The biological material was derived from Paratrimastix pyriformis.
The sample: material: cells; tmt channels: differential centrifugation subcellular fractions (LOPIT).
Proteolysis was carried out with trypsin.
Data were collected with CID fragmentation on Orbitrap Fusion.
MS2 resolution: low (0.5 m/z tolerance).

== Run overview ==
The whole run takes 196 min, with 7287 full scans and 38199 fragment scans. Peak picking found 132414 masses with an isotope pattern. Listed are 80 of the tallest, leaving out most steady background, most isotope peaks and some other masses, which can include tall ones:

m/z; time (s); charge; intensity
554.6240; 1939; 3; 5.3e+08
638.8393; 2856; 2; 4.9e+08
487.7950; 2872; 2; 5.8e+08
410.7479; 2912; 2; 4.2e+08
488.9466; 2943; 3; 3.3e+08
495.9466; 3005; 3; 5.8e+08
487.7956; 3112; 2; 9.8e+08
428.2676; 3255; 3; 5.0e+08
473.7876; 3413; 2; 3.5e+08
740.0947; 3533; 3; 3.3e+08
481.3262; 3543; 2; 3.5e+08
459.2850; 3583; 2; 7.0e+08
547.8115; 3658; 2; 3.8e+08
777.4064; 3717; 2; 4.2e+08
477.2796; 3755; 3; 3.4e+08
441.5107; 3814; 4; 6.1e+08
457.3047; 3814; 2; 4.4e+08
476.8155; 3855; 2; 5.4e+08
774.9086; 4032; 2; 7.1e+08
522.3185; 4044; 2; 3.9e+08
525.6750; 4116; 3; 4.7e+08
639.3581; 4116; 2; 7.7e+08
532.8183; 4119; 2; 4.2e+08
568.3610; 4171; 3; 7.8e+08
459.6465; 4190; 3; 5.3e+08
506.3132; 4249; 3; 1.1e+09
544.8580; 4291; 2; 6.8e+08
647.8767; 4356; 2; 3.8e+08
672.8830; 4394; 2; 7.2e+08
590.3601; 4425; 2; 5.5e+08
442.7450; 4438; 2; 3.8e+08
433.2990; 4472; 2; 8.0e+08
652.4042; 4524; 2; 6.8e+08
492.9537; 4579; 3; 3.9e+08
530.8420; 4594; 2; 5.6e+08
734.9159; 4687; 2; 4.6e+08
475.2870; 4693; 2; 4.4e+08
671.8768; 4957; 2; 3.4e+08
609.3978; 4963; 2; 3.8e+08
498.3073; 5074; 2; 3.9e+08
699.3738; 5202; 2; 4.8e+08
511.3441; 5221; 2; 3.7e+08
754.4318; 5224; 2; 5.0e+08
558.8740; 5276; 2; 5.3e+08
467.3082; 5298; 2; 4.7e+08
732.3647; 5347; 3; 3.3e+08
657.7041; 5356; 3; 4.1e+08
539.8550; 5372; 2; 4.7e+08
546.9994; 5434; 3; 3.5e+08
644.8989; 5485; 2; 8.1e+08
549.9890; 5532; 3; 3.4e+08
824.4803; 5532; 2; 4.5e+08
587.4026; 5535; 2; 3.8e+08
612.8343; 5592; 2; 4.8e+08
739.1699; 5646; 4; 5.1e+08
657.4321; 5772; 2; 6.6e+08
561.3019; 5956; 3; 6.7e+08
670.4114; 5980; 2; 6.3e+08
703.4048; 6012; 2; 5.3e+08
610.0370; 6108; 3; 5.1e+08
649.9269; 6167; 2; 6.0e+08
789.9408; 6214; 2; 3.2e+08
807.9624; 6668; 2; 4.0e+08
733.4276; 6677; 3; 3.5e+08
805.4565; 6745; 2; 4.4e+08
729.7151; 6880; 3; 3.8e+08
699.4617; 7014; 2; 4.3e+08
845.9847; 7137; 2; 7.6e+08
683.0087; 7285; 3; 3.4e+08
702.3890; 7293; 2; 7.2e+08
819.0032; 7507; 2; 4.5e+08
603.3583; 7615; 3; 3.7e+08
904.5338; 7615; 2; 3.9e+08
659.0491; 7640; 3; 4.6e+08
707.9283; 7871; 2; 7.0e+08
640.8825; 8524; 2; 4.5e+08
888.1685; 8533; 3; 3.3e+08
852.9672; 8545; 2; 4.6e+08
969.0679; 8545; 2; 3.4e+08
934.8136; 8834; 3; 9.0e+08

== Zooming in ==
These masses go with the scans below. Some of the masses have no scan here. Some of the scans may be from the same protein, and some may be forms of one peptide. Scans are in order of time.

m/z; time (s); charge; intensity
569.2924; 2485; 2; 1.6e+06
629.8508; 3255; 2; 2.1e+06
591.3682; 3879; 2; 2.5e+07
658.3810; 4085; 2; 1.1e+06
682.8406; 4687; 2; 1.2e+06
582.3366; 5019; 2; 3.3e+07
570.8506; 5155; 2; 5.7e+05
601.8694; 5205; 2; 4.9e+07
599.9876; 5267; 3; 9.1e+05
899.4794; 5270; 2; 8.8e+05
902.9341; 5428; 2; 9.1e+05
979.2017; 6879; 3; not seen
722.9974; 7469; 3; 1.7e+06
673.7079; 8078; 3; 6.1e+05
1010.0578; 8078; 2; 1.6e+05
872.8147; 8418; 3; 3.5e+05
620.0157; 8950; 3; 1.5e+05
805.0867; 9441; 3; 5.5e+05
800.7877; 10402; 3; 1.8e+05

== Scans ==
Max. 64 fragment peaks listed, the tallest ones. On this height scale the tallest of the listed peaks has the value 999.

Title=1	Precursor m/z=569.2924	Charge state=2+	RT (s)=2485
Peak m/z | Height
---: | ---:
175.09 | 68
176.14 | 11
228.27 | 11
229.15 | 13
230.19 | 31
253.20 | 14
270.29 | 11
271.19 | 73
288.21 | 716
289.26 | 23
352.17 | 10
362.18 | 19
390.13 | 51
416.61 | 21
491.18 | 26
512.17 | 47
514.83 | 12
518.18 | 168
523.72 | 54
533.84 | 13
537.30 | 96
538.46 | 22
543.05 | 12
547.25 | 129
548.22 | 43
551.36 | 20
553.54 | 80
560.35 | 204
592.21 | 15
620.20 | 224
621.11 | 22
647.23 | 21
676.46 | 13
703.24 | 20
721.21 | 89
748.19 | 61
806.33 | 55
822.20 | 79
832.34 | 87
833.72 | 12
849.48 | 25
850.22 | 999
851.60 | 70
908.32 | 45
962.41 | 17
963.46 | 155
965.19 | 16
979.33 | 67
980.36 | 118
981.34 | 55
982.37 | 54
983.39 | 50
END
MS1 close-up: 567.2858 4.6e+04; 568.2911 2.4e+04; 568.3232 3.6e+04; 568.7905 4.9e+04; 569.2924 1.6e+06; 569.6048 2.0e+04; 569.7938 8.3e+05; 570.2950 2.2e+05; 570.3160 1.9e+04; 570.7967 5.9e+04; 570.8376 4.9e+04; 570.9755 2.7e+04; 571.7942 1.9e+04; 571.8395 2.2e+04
Plausible peptides:
1. (tmt)-C(cam)TELETR (speculative, 30%)
2. something else (fair, 70%)
Source protein: ATP-dependent rRNA helicase RRP3 (PAPYR_2533, A0ABQ8URX5), if the peptide is right
Peak identities:
175.09: y1
362.18: a1
390.13: b1
491.18: b2
518.18: y4
560.35: precursor-H2O(2+)
620.20: b3
621.11: b3 13C
647.23: y5
748.19: y6
963.46: b6

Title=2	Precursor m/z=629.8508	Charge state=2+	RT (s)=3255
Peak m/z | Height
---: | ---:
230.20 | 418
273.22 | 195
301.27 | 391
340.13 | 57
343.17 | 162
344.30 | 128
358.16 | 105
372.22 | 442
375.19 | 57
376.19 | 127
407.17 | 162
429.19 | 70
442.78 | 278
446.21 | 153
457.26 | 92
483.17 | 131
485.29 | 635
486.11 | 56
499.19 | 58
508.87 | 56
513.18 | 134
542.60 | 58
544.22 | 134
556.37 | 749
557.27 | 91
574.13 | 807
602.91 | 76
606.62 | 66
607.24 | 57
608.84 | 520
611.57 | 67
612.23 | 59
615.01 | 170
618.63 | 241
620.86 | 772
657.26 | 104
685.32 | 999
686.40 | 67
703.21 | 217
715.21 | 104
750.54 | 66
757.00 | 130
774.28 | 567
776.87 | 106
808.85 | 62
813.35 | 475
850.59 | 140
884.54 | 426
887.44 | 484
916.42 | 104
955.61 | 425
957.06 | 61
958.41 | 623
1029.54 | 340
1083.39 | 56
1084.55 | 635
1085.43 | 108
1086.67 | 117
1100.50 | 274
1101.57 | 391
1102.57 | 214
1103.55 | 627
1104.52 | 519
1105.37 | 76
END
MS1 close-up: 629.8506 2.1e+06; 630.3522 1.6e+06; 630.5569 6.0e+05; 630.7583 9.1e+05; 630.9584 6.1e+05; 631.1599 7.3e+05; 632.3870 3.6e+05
Plausible peptides:
1. (tmt)-AALAEQAAER (firm, 99%)
Source protein: Cell envelope integrity protein TolA (PAPYR_3862, A0ABQ8US02)
Peak identities:
273.22: a1
301.27: b1
358.16: y3-NH3
372.22: b2
375.19: y3
429.19: y4-NH3
446.21: y4
457.26: a3
485.29: b3
486.11: b3 13C
556.37: b4
557.27: b4 13C
574.13: y5
620.86: precursor-H2O(2+)
685.32: b5
703.21: y6
774.28: y7
813.35: b6
884.54: b7
887.44: y8
955.61: b8
958.41: y9
1084.55: b9
1085.43: b9 13C

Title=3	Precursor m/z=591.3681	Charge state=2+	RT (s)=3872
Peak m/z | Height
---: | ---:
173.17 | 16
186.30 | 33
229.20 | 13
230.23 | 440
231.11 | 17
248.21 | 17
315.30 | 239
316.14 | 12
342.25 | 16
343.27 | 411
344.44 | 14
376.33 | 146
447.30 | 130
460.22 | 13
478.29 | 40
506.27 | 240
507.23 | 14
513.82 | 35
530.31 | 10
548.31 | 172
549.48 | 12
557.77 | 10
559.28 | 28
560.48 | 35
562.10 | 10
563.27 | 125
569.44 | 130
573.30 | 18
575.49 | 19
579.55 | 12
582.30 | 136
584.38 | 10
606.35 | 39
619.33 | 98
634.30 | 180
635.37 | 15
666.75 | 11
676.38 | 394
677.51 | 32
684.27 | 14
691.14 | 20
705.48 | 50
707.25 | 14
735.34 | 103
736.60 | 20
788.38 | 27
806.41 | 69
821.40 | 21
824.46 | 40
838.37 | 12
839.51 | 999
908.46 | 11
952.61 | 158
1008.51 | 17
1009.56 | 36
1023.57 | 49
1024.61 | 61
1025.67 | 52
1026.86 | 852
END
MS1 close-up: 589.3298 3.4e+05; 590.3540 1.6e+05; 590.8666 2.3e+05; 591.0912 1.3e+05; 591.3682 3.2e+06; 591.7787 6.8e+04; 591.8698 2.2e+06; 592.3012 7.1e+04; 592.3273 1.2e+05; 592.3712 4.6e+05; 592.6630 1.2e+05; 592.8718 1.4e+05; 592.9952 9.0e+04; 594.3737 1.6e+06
Plausible peptides:
1. (tmt)-IYGATAK(tmt) (firm, 99%)
Source protein: CCT-beta (PAPYR_4665, A0ABQ8UPV6)
Peak identities:
315.30: a1
343.27: b1
376.33: y1
447.30: y2
478.29: a2
506.27: b2
507.23: b2 13C
548.31: y3
549.48: y3 13C
563.27: b3
582.30: precursor-H2O(2+)
606.35: a4
619.33: y4
634.30: b4
635.37: b4 13C
676.38: y5
677.51: y5 13C
735.34: b5
788.38: b6-H2O
806.41: b6
821.40: y6-H2O
839.51: y6

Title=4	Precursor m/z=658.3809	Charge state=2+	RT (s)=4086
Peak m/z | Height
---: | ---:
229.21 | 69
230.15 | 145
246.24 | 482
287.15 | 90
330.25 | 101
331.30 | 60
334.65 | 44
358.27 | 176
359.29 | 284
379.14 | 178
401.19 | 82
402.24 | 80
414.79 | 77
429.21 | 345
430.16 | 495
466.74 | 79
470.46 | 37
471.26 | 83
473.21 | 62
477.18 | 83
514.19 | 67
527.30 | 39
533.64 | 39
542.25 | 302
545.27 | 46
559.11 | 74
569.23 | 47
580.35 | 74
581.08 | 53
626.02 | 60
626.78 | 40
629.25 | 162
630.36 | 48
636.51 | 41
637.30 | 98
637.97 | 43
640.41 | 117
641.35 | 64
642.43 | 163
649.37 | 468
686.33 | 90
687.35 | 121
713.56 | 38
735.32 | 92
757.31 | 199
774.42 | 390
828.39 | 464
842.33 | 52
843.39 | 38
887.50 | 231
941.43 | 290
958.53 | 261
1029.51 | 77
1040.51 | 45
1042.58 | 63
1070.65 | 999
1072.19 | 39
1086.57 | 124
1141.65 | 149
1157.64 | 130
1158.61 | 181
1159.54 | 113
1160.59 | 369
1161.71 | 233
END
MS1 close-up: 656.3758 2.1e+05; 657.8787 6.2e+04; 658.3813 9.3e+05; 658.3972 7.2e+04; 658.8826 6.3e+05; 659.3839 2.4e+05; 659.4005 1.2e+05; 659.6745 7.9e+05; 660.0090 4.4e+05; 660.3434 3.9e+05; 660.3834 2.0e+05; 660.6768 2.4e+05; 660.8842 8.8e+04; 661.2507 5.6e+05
Plausible peptides:
1. (tmt)-GAAISGAALEAR (firm, 99%)
Source protein: Cell envelope integrity protein TolA (PAPYR_3862, A0ABQ8US02)
Peak identities:
229.21: y2-NH3
246.24: y2
287.15: b1
330.25: a2
358.27: b2
401.19: a3
429.21: b3
514.19: a4
542.25: b4
559.11: y5
629.25: b5
649.37: precursor-H2O(2+)
686.33: b6
687.35: y7
757.31: b7 or y8-NH3
774.42: y8
828.39: b8
887.50: y9
941.43: b9 or y10-NH3
958.53: y10
1029.51: y11
1042.58: a10
1070.65: b10
1141.65: b11

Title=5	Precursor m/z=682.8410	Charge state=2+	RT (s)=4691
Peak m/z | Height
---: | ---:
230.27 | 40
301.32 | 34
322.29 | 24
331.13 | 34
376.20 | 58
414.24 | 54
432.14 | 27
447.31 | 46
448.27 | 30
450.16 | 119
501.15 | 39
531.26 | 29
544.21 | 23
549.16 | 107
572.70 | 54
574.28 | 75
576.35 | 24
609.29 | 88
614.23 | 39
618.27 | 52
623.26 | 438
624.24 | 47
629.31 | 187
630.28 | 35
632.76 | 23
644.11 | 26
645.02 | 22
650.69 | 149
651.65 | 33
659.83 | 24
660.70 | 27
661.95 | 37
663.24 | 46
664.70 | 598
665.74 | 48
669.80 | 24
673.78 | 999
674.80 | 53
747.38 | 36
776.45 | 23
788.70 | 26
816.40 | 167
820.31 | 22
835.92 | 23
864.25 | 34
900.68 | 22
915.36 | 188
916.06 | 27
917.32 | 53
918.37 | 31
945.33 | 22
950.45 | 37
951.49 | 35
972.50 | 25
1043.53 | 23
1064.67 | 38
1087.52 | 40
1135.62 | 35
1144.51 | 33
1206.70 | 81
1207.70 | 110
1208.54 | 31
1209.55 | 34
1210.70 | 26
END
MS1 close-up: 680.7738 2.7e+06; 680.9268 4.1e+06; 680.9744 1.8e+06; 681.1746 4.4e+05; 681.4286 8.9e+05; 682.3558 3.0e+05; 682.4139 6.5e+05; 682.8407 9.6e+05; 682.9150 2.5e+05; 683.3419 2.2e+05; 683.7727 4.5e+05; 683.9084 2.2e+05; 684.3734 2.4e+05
Plausible peptides:
1. (tmt)-TQDIEVGDGTT (firm, 99%)
Source protein: CCT-beta (PAPYR_4665, A0ABQ8UPV6)
Peak identities:
331.13: b1
432.14: y5-H2O
450.16: y5
531.26: y6-H2O
549.16: y6
574.28: b3
673.78: precursor-H2O(2+)
816.40: b5
915.36: b6
972.50: b7
1087.52: b8
1144.51: b9

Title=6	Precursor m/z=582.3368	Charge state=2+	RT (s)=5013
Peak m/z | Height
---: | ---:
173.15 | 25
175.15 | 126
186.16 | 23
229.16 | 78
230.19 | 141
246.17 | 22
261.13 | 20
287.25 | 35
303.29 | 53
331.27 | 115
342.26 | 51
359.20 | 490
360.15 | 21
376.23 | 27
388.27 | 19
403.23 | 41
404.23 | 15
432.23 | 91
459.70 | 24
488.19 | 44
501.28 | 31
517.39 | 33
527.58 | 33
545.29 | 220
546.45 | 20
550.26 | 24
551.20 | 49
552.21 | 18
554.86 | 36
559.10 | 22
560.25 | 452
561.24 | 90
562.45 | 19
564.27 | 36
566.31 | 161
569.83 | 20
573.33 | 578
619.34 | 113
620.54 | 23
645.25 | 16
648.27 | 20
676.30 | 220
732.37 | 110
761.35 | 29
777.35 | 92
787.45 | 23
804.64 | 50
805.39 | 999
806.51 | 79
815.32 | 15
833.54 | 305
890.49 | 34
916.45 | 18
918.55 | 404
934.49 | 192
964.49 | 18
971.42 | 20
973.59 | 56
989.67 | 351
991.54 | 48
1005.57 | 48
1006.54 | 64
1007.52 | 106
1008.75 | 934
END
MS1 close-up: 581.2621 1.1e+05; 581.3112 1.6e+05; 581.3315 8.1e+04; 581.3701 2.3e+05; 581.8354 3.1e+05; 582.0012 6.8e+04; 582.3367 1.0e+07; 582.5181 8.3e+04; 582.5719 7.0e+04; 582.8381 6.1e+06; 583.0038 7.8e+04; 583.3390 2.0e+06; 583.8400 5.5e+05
Plausible peptides:
1. (tmt)-TTLMEIAR (firm, 99%)
Source protein: CCT-beta (PAPYR_4665, A0ABQ8UPV6)
Peak identities:
175.15: y1
229.16: y2-NH3
246.17: y2
303.29: a1
331.27: b1
342.26: y3-NH3
359.20: y3
360.15: y3 13C
432.23: b2
488.19: y4
517.39: a3
545.29: b3
546.45: b3 13C
573.33: precursor-H2O(2+)
619.34: y5
620.54: y5 13C
676.30: b4
732.37: y6
777.35: a5
787.45: b5-H2O
805.39: b5
806.51: b5 13C
833.54: y7
890.49: a6
918.55: b6
989.67: b7

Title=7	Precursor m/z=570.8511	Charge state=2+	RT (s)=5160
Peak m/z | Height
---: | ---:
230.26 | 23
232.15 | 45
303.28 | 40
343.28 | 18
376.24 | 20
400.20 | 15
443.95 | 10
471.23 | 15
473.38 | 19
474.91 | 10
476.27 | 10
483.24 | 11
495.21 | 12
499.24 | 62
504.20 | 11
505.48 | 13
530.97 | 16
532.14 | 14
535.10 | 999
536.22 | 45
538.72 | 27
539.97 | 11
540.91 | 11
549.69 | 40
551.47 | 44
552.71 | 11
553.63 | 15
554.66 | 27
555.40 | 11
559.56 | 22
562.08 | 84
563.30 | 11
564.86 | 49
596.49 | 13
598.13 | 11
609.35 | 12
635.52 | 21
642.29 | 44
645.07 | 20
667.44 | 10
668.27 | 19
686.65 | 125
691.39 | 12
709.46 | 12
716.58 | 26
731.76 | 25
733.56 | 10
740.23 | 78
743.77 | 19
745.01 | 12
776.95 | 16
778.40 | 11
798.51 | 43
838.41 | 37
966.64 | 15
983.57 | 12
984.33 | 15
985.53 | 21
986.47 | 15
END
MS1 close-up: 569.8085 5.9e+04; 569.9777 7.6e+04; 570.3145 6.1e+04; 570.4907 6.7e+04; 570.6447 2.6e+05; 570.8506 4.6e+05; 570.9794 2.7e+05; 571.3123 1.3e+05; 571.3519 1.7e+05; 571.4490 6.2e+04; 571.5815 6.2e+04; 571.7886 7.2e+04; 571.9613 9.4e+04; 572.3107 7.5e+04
Plausible peptides:
1. (tmt)-LGVPLEAGR (good, 90%)
Source protein: Cell envelope integrity protein TolA (PAPYR_3862, A0ABQ8US02)
Peak identities:
232.15: y2
303.28: y3
499.24: b3
562.08: precursor-H2O(2+)
642.29: y6
798.51: y8
838.41: b6

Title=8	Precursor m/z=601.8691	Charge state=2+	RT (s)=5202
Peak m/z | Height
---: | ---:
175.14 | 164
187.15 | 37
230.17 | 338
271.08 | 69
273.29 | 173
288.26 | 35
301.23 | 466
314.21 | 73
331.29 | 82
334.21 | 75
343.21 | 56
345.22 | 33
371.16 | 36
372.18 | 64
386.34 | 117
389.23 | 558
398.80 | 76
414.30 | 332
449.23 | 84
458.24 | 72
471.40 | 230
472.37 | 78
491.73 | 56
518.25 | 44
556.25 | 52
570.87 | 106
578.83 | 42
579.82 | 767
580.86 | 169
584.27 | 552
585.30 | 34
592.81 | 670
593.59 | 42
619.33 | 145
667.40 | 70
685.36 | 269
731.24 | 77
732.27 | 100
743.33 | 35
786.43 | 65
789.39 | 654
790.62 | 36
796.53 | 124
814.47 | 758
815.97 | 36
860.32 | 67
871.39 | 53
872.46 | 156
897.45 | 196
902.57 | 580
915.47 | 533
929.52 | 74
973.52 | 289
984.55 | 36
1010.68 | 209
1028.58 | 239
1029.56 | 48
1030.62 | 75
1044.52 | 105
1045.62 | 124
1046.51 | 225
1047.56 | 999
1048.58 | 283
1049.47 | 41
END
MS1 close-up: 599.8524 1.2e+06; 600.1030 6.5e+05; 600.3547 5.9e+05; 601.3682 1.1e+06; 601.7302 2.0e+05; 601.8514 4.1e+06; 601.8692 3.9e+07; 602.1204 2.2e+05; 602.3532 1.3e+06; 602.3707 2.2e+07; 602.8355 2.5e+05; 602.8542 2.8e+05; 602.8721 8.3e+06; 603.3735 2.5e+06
Plausible peptides:
1. (tmt)-ALGITETLR (firm, 99%)
Source protein: CCT-beta (PAPYR_4665, A0ABQ8UPV6)
Peak identities:
175.14: y1
271.08: y2-NH3
273.29: a1
288.26: y2
301.23: b1
371.16: y3-H2O
372.18: y3-NH3
386.34: a2 or y7-H2O(2+)
389.23: y3
414.30: b2
471.40: b3
472.37: b3 13C
518.25: y4
584.27: b4
585.30: b4 13C
592.81: precursor-H2O(2+)
619.33: y5
667.40: b5-H2O
685.36: b5
732.27: y6
786.43: a6
789.39: y7
796.53: b6-H2O
814.47: b6
897.45: b7-H2O
902.57: y8
915.47: b7
1010.68: b8-H2O
1028.58: b8
1029.56: b8 13C

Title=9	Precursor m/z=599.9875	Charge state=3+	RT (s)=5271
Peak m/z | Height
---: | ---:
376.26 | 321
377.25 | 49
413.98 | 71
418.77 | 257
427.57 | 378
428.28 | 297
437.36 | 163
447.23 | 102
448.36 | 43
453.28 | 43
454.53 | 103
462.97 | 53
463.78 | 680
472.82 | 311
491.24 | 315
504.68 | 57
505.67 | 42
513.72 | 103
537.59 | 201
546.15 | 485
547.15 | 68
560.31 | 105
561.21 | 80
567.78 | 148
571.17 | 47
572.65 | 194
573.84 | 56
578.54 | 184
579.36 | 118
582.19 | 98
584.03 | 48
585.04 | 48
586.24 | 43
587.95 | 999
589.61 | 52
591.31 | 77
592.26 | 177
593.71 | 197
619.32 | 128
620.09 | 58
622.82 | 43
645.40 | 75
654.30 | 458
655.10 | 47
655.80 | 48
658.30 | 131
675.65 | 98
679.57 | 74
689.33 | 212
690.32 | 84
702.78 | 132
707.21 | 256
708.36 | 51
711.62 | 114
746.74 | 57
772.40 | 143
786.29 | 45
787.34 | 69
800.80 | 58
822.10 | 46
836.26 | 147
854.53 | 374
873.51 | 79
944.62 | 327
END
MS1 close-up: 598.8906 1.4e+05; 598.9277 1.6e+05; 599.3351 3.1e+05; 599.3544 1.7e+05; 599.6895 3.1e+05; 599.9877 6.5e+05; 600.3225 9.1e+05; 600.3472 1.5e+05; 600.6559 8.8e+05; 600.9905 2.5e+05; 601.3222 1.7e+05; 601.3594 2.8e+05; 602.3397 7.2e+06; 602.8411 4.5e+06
Plausible peptides:
1. (tmt)-IMIANTAM(ox)DTDK(tmt) (firm, 99%)
Source protein: CCT-beta (PAPYR_4665, A0ABQ8UPV6)
Peak identities:
376.26: y1
377.25: y1 13C
437.36: b6(2+)
472.82: b7(2+)
491.24: y2
513.72: y7(2+)
546.15: b8(2+)
592.26: y3
654.30: b10(2+)
658.30: b4
689.33: y4-H2O
702.78: b11-H2O(2+)
707.21: y4
708.36: y4 13C
772.40: b5
854.53: y5
873.51: b6
944.62: b7

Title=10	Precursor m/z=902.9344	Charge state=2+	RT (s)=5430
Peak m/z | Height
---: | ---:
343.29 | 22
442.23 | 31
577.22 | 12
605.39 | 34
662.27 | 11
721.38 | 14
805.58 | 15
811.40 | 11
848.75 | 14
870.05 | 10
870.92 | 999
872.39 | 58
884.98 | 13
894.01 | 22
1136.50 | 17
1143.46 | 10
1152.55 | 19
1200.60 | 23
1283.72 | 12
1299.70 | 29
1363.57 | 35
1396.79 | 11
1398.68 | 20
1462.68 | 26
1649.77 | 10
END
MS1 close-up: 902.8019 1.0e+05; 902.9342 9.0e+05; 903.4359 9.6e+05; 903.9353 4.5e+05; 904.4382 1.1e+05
Plausible peptides:
1. (tmt)-LVYGGGC(cam)SEMLM(ox)SR (fair, 80%)
2. (tmt)-LVYGGGC(cam)SEM(ox)LMSR (speculative, 10%)
Source protein: CCT-beta (PAPYR_4665, A0ABQ8UPV6)
Peak identities, taking the likeliest candidate:
343.29: b1
442.23: b2
605.39: b3
894.01: precursor-H2O(2+)
1152.55: b9
1200.60: y11
1283.72: b10
1363.57: y12
1396.79: b11
1462.68: y13

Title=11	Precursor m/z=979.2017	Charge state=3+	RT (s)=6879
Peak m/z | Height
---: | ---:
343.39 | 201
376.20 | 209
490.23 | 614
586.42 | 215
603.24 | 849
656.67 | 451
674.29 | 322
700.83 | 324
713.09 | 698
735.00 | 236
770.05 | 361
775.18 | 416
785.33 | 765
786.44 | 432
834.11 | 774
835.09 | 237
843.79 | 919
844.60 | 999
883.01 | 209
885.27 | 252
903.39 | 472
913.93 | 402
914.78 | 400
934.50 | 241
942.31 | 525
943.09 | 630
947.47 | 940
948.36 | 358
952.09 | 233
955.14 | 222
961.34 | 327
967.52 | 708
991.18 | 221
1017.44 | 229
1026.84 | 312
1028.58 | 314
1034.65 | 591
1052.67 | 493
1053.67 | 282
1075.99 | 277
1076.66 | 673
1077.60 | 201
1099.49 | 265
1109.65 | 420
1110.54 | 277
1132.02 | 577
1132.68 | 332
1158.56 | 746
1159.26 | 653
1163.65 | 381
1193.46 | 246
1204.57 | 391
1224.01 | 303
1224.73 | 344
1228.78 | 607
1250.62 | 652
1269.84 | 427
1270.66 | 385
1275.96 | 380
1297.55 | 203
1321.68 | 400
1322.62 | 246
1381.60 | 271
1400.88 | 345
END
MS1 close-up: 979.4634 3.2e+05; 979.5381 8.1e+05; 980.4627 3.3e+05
Plausible peptides:
1. (tmt)-RPPAQPVPPAALLEC(cam)GPAVGAQWPAR (good, 90%)
Source protein: Cell envelope integrity protein TolA (PAPYR_3862, A0ABQ8US02)
Peak identities:
343.39: y3
656.67: b11(2+)
713.09: b12(2+)
785.33: y7
786.44: y7 13C
834.11: b14(2+)
913.93: b15(2+)
991.18: b17(2+)
1026.84: b18(2+)
1034.65: y10-H2O
1052.67: y10
1053.67: y10 13C
1075.99: b19(2+)
1109.65: y11
1110.54: y11 13C
1204.57: b22(2+)
1269.84: y12
1270.66: y12 13C
1275.96: y25(2+)
1297.55: b23(2+)
1381.60: b25(2+)

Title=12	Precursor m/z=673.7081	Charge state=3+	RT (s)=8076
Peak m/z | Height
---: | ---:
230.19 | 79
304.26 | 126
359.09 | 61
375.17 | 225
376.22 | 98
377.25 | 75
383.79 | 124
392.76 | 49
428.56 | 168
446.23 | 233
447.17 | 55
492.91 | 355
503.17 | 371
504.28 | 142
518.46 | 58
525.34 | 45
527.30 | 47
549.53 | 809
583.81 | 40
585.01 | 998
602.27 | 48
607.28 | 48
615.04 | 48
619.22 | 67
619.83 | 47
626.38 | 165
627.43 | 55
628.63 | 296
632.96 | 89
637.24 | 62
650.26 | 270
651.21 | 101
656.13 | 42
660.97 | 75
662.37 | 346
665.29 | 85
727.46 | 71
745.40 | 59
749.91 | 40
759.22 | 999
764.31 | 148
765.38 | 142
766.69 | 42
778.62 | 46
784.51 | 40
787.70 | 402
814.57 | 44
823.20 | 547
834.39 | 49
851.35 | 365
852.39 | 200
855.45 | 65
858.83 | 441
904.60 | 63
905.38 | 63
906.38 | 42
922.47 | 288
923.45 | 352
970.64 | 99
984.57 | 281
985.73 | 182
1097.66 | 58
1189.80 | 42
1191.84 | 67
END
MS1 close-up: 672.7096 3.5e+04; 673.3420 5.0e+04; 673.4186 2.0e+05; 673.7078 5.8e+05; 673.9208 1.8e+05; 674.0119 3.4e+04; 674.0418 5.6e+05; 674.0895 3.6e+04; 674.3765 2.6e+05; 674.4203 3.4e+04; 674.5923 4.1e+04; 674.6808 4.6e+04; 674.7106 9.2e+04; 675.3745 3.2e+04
Plausible peptides:
1. (tmt)-LALVTGAEIASNFGAAER (firm, 99%)
Source protein: CCT-beta (PAPYR_4665, A0ABQ8UPV6)
Peak identities:
304.26: y2
375.17: y3
446.23: y4
447.17: y4 13C
492.91: b8(2+)
503.17: y5
504.28: y5 13C
518.46: y10(2+)
527.30: b3
549.53: b9(2+)
585.01: b10(2+)
626.38: b4
627.43: b4 13C
628.63: b11(2+)
650.26: y6
651.21: y6 13C
727.46: b5
749.91: b13-H2O(2+)
759.22: b13(2+)
764.31: y7
784.51: b6
787.70: b14(2+)
823.20: b15(2+)
834.39: y8-NH3
851.35: y8
852.39: y8 13C
855.45: b7
858.83: b16(2+)
905.38: y9-NH3
906.38: y9-NH3 13C
922.47: y9
923.45: b17(2+)
984.57: b8
985.73: b8 13C
1097.66: b9

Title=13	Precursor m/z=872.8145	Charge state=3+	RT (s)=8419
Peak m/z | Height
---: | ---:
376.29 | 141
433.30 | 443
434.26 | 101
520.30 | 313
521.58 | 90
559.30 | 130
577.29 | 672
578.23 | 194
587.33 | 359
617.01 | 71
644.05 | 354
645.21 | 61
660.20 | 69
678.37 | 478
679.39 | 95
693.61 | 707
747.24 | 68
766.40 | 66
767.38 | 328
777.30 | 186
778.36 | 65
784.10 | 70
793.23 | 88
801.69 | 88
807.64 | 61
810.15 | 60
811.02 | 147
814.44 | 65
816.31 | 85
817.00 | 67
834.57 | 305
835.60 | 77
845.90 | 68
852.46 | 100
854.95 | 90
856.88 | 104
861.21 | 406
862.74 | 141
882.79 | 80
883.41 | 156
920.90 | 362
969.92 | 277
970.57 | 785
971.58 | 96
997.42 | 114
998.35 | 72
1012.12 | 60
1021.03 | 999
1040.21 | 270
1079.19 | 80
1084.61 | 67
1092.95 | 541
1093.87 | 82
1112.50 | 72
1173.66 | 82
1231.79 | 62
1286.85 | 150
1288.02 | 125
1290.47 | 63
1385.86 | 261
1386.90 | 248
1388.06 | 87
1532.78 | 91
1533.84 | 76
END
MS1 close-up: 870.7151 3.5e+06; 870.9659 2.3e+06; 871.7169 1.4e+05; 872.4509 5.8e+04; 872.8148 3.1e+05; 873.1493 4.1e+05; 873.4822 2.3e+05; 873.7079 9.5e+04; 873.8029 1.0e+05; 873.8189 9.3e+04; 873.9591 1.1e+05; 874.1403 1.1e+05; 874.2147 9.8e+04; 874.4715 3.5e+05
Plausible peptides:
1. (tmt)-LASNTTQDLLVFSYGVTGSGK(tmt) (firm, 99%)
Source protein: ATP-dependent rRNA helicase RRP3 (PAPYR_2533, A0ABQ8URX5)
Peak identities:
376.29: y1
433.30: y2
434.26: y2 13C
520.30: y3
559.30: y4-H2O
577.29: y4
578.23: y4 13C
587.33: b9(2+) or a4
644.05: b10(2+)
678.37: y5
679.39: y5 13C
693.61: b11(2+)
767.38: b12(2+)
777.30: y6
778.36: y6 13C
801.69: b13-H2O(2+)
834.57: y7
835.60: y7 13C
920.90: b15(2+)
969.92: b16(2+)
997.42: y8
998.35: y8 13C
1021.03: b17(2+)
1040.21: b18-H2O(2+)
1084.61: y9
1092.95: b19(2+)
1173.66: b9
1231.79: y10
1286.85: b10
1288.02: b10 13C
1385.86: b11
1386.90: b11 13C
1532.78: b12
1533.84: b12 13C

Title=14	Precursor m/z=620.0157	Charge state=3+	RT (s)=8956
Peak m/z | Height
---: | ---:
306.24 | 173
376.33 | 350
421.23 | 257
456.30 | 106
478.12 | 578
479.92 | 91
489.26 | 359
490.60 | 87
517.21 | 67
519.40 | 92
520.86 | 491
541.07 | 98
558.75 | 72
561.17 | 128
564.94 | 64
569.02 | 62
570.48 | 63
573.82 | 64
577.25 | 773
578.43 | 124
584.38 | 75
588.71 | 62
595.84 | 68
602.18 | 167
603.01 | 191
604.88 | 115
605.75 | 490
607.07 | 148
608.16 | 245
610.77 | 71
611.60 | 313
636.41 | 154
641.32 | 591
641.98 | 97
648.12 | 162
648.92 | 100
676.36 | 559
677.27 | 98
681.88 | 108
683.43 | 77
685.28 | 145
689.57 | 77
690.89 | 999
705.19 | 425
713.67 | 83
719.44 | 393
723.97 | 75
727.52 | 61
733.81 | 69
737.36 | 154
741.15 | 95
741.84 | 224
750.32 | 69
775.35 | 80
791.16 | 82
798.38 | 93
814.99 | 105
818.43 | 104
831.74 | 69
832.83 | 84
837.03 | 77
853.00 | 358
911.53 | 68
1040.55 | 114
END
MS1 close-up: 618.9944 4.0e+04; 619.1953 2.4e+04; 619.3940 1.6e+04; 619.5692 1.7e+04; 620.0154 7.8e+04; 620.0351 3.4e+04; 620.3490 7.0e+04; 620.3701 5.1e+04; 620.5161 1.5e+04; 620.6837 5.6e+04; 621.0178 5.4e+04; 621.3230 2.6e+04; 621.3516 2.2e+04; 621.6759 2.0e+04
Plausible peptides:
1. (tmt)-VLAGLDLELGAVGDMR (firm, 99%)
Source protein: CCT-beta (PAPYR_4665, A0ABQ8UPV6)
Peak identities:
306.24: y2
421.23: y3
478.12: y4
520.86: b8(2+)
570.48: b4
577.25: y5
578.43: y5 13C
605.75: b10(2+)
641.32: b11(2+)
648.12: y6
681.88: b12-H2O(2+)
683.43: b5
690.89: b12(2+)
705.19: y7
719.44: b13(2+)
798.38: b6
818.43: y8
911.53: b7
1040.55: b8

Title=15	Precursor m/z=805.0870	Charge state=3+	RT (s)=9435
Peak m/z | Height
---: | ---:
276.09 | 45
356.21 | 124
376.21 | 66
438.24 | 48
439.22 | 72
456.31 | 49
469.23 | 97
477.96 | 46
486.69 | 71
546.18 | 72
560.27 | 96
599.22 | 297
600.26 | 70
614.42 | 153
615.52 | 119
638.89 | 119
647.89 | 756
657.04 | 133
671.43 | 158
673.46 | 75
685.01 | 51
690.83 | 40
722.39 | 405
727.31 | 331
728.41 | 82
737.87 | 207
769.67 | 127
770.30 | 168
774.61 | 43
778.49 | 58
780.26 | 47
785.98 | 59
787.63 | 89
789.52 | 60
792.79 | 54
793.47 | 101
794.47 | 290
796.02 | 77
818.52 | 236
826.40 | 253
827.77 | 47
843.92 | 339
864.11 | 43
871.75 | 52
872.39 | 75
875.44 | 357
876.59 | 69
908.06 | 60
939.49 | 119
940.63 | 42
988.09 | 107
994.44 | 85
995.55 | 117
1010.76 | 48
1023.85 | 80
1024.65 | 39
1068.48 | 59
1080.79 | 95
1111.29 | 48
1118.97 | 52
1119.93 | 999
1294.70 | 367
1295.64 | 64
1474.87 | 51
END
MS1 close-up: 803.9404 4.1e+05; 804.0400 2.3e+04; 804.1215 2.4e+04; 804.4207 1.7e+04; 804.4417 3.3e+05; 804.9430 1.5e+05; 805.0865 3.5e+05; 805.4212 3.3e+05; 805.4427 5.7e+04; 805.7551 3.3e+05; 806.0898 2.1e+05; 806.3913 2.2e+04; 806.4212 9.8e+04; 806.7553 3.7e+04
Plausible peptides:
1. (tmt)-LLSQFGPFPEELVQC(cam)YTR (firm, 99%)
Source protein: Mitogen-activated protein kinase kinase kinase 2 (PAPYR_4265, A0ABQ8UJZ0)
Peak identities:
276.09: y2
439.22: y3
456.31: b2
599.22: y4 or y9(2+)
638.89: y10-H2O(2+)
647.89: y10(2+)
671.43: b4
673.46: b10(2+)
727.31: y5
728.41: y5 13C
737.87: b11(2+)
770.30: y12(2+)
789.52: y13-H2O(2+)
794.47: b12(2+)
818.52: b5
826.40: y6
843.92: b13(2+)
872.39: y14(2+)
875.44: b6
876.59: b6 13C
908.06: b14(2+)
939.49: y7
940.63: y7 13C
988.09: b15(2+)
1068.48: y8
1119.93: b17(2+)
1294.70: y10
1295.64: y10 13C
1474.87: b11

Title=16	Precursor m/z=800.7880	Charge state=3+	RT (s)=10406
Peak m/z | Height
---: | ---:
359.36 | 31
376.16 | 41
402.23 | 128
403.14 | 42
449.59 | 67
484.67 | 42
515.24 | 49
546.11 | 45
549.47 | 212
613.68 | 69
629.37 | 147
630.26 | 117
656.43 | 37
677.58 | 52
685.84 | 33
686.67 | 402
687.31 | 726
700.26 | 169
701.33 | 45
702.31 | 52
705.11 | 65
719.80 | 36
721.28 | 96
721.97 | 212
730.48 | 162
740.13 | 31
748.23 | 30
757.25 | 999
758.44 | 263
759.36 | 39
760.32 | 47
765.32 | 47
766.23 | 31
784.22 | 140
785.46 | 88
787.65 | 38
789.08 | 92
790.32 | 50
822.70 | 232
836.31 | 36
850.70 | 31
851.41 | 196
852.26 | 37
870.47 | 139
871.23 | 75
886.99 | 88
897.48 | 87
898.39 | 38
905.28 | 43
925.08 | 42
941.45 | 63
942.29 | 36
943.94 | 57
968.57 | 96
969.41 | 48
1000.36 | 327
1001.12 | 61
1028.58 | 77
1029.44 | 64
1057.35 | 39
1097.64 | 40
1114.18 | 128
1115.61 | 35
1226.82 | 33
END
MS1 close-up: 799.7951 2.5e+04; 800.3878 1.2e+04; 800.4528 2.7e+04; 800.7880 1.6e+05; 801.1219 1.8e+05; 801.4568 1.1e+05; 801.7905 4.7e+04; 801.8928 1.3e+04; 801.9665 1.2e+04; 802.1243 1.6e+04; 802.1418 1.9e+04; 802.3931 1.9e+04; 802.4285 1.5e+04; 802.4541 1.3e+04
Plausible peptides:
1. (tmt)-ELALQIAEQFSALGANINLR (firm, 99%)
Source protein: ATP-dependent rRNA helicase RRP3 (PAPYR_2533, A0ABQ8URX5)
Peak identities:
402.23: y3
403.14: y3 13C
549.47: b8(2+)
629.37: y5
656.43: b4
687.31: b10(2+)
700.26: y6
701.33: y6 13C
721.28: b11-H2O(2+)
730.48: b11(2+)
757.25: y7
758.44: y7 13C
822.70: b13(2+)
851.41: b14(2+)
870.47: y8
886.99: b15(2+)
897.48: b6
898.39: b6 13C
941.45: y9
942.29: y9 13C
968.57: b7
969.41: b7 13C
1000.36: b17(2+)
1028.58: y10
1029.44: y10 13C
1097.64: b8

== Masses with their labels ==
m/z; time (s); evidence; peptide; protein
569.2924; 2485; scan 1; (tmt)-C(cam)TELETR (only a guess); ATP-dependent rRNA helicase RRP3 (A0ABQ8URX5), if the peptide is right
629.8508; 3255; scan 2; (tmt)-AALAEQAAER; Cell envelope integrity protein TolA (A0ABQ8US02)
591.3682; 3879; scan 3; (tmt)-IYGATAK(tmt); CCT-beta (A0ABQ8UPV6)
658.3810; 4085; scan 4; (tmt)-GAAISGAALEAR; Cell envelope integrity protein TolA (A0ABQ8US02)
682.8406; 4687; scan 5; (tmt)-TQDIEVGDGTT; CCT-beta (A0ABQ8UPV6)
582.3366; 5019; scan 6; (tmt)-TTLMEIAR; CCT-beta (A0ABQ8UPV6)
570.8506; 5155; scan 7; (tmt)-LGVPLEAGR; Cell envelope integrity protein TolA (A0ABQ8US02)
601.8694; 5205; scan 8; (tmt)-ALGITETLR; CCT-beta (A0ABQ8UPV6)
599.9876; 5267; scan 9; (tmt)-IMIANTAM(ox)DTDK(tmt); CCT-beta (A0ABQ8UPV6)
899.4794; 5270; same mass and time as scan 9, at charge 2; (tmt)-IMIANTAM(ox)DTDK(tmt); CCT-beta (A0ABQ8UPV6)
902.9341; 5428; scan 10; (tmt)-LVYGGGC(cam)SEMLM(ox)SR (site uncertain); CCT-beta (A0ABQ8UPV6)
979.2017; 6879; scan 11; (tmt)-RPPAQPVPPAALLEC(cam)GPAVGAQWPAR; Cell envelope integrity protein TolA (A0ABQ8US02)
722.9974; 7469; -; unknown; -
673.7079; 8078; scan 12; (tmt)-LALVTGAEIASNFGAAER; CCT-beta (A0ABQ8UPV6)
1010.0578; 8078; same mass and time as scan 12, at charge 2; (tmt)-LALVTGAEIASNFGAAER; CCT-beta (A0ABQ8UPV6)
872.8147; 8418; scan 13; (tmt)-LASNTTQDLLVFSYGVTGSGK(tmt); ATP-dependent rRNA helicase RRP3 (A0ABQ8URX5)
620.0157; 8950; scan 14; (tmt)-VLAGLDLELGAVGDMR; CCT-beta (A0ABQ8UPV6)
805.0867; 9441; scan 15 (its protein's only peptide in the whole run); (tmt)-LLSQFGPFPEELVQC(cam)YTR; Mitogen-activated protein kinase kinase kinase 2 (A0ABQ8UJZ0) (rests on one peptide)
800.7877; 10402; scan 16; (tmt)-ELALQIAEQFSALGANINLR; ATP-dependent rRNA helicase RRP3 (A0ABQ8URX5)

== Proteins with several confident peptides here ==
- Scans 2, 4, 7 and 11: 4 peptides of Cell envelope integrity protein TolA (PAPYR_3862, A0ABQ8US02). These scans cover residues 679-688, 1020-1031, 1162-1187 and 1614-1622 of its 2457 residues.
- Scans 3, 5, 6, 8, 9, 10, 12 and 14: 8 peptides of CCT-beta (PAPYR_4665, A0ABQ8UPV6). These scans cover residues 84-94, 151-158, 231-242, 245-251, 317-334, 400-413 and 468-492 of its 529 residues.
- Scans 13 and 16: 2 peptides of ATP-dependent rRNA helicase RRP3 (PAPYR_2533, A0ABQ8URX5). These scans cover residues 108-127 and 917-937 of its 2872 residues. Scan 1 may belong here too.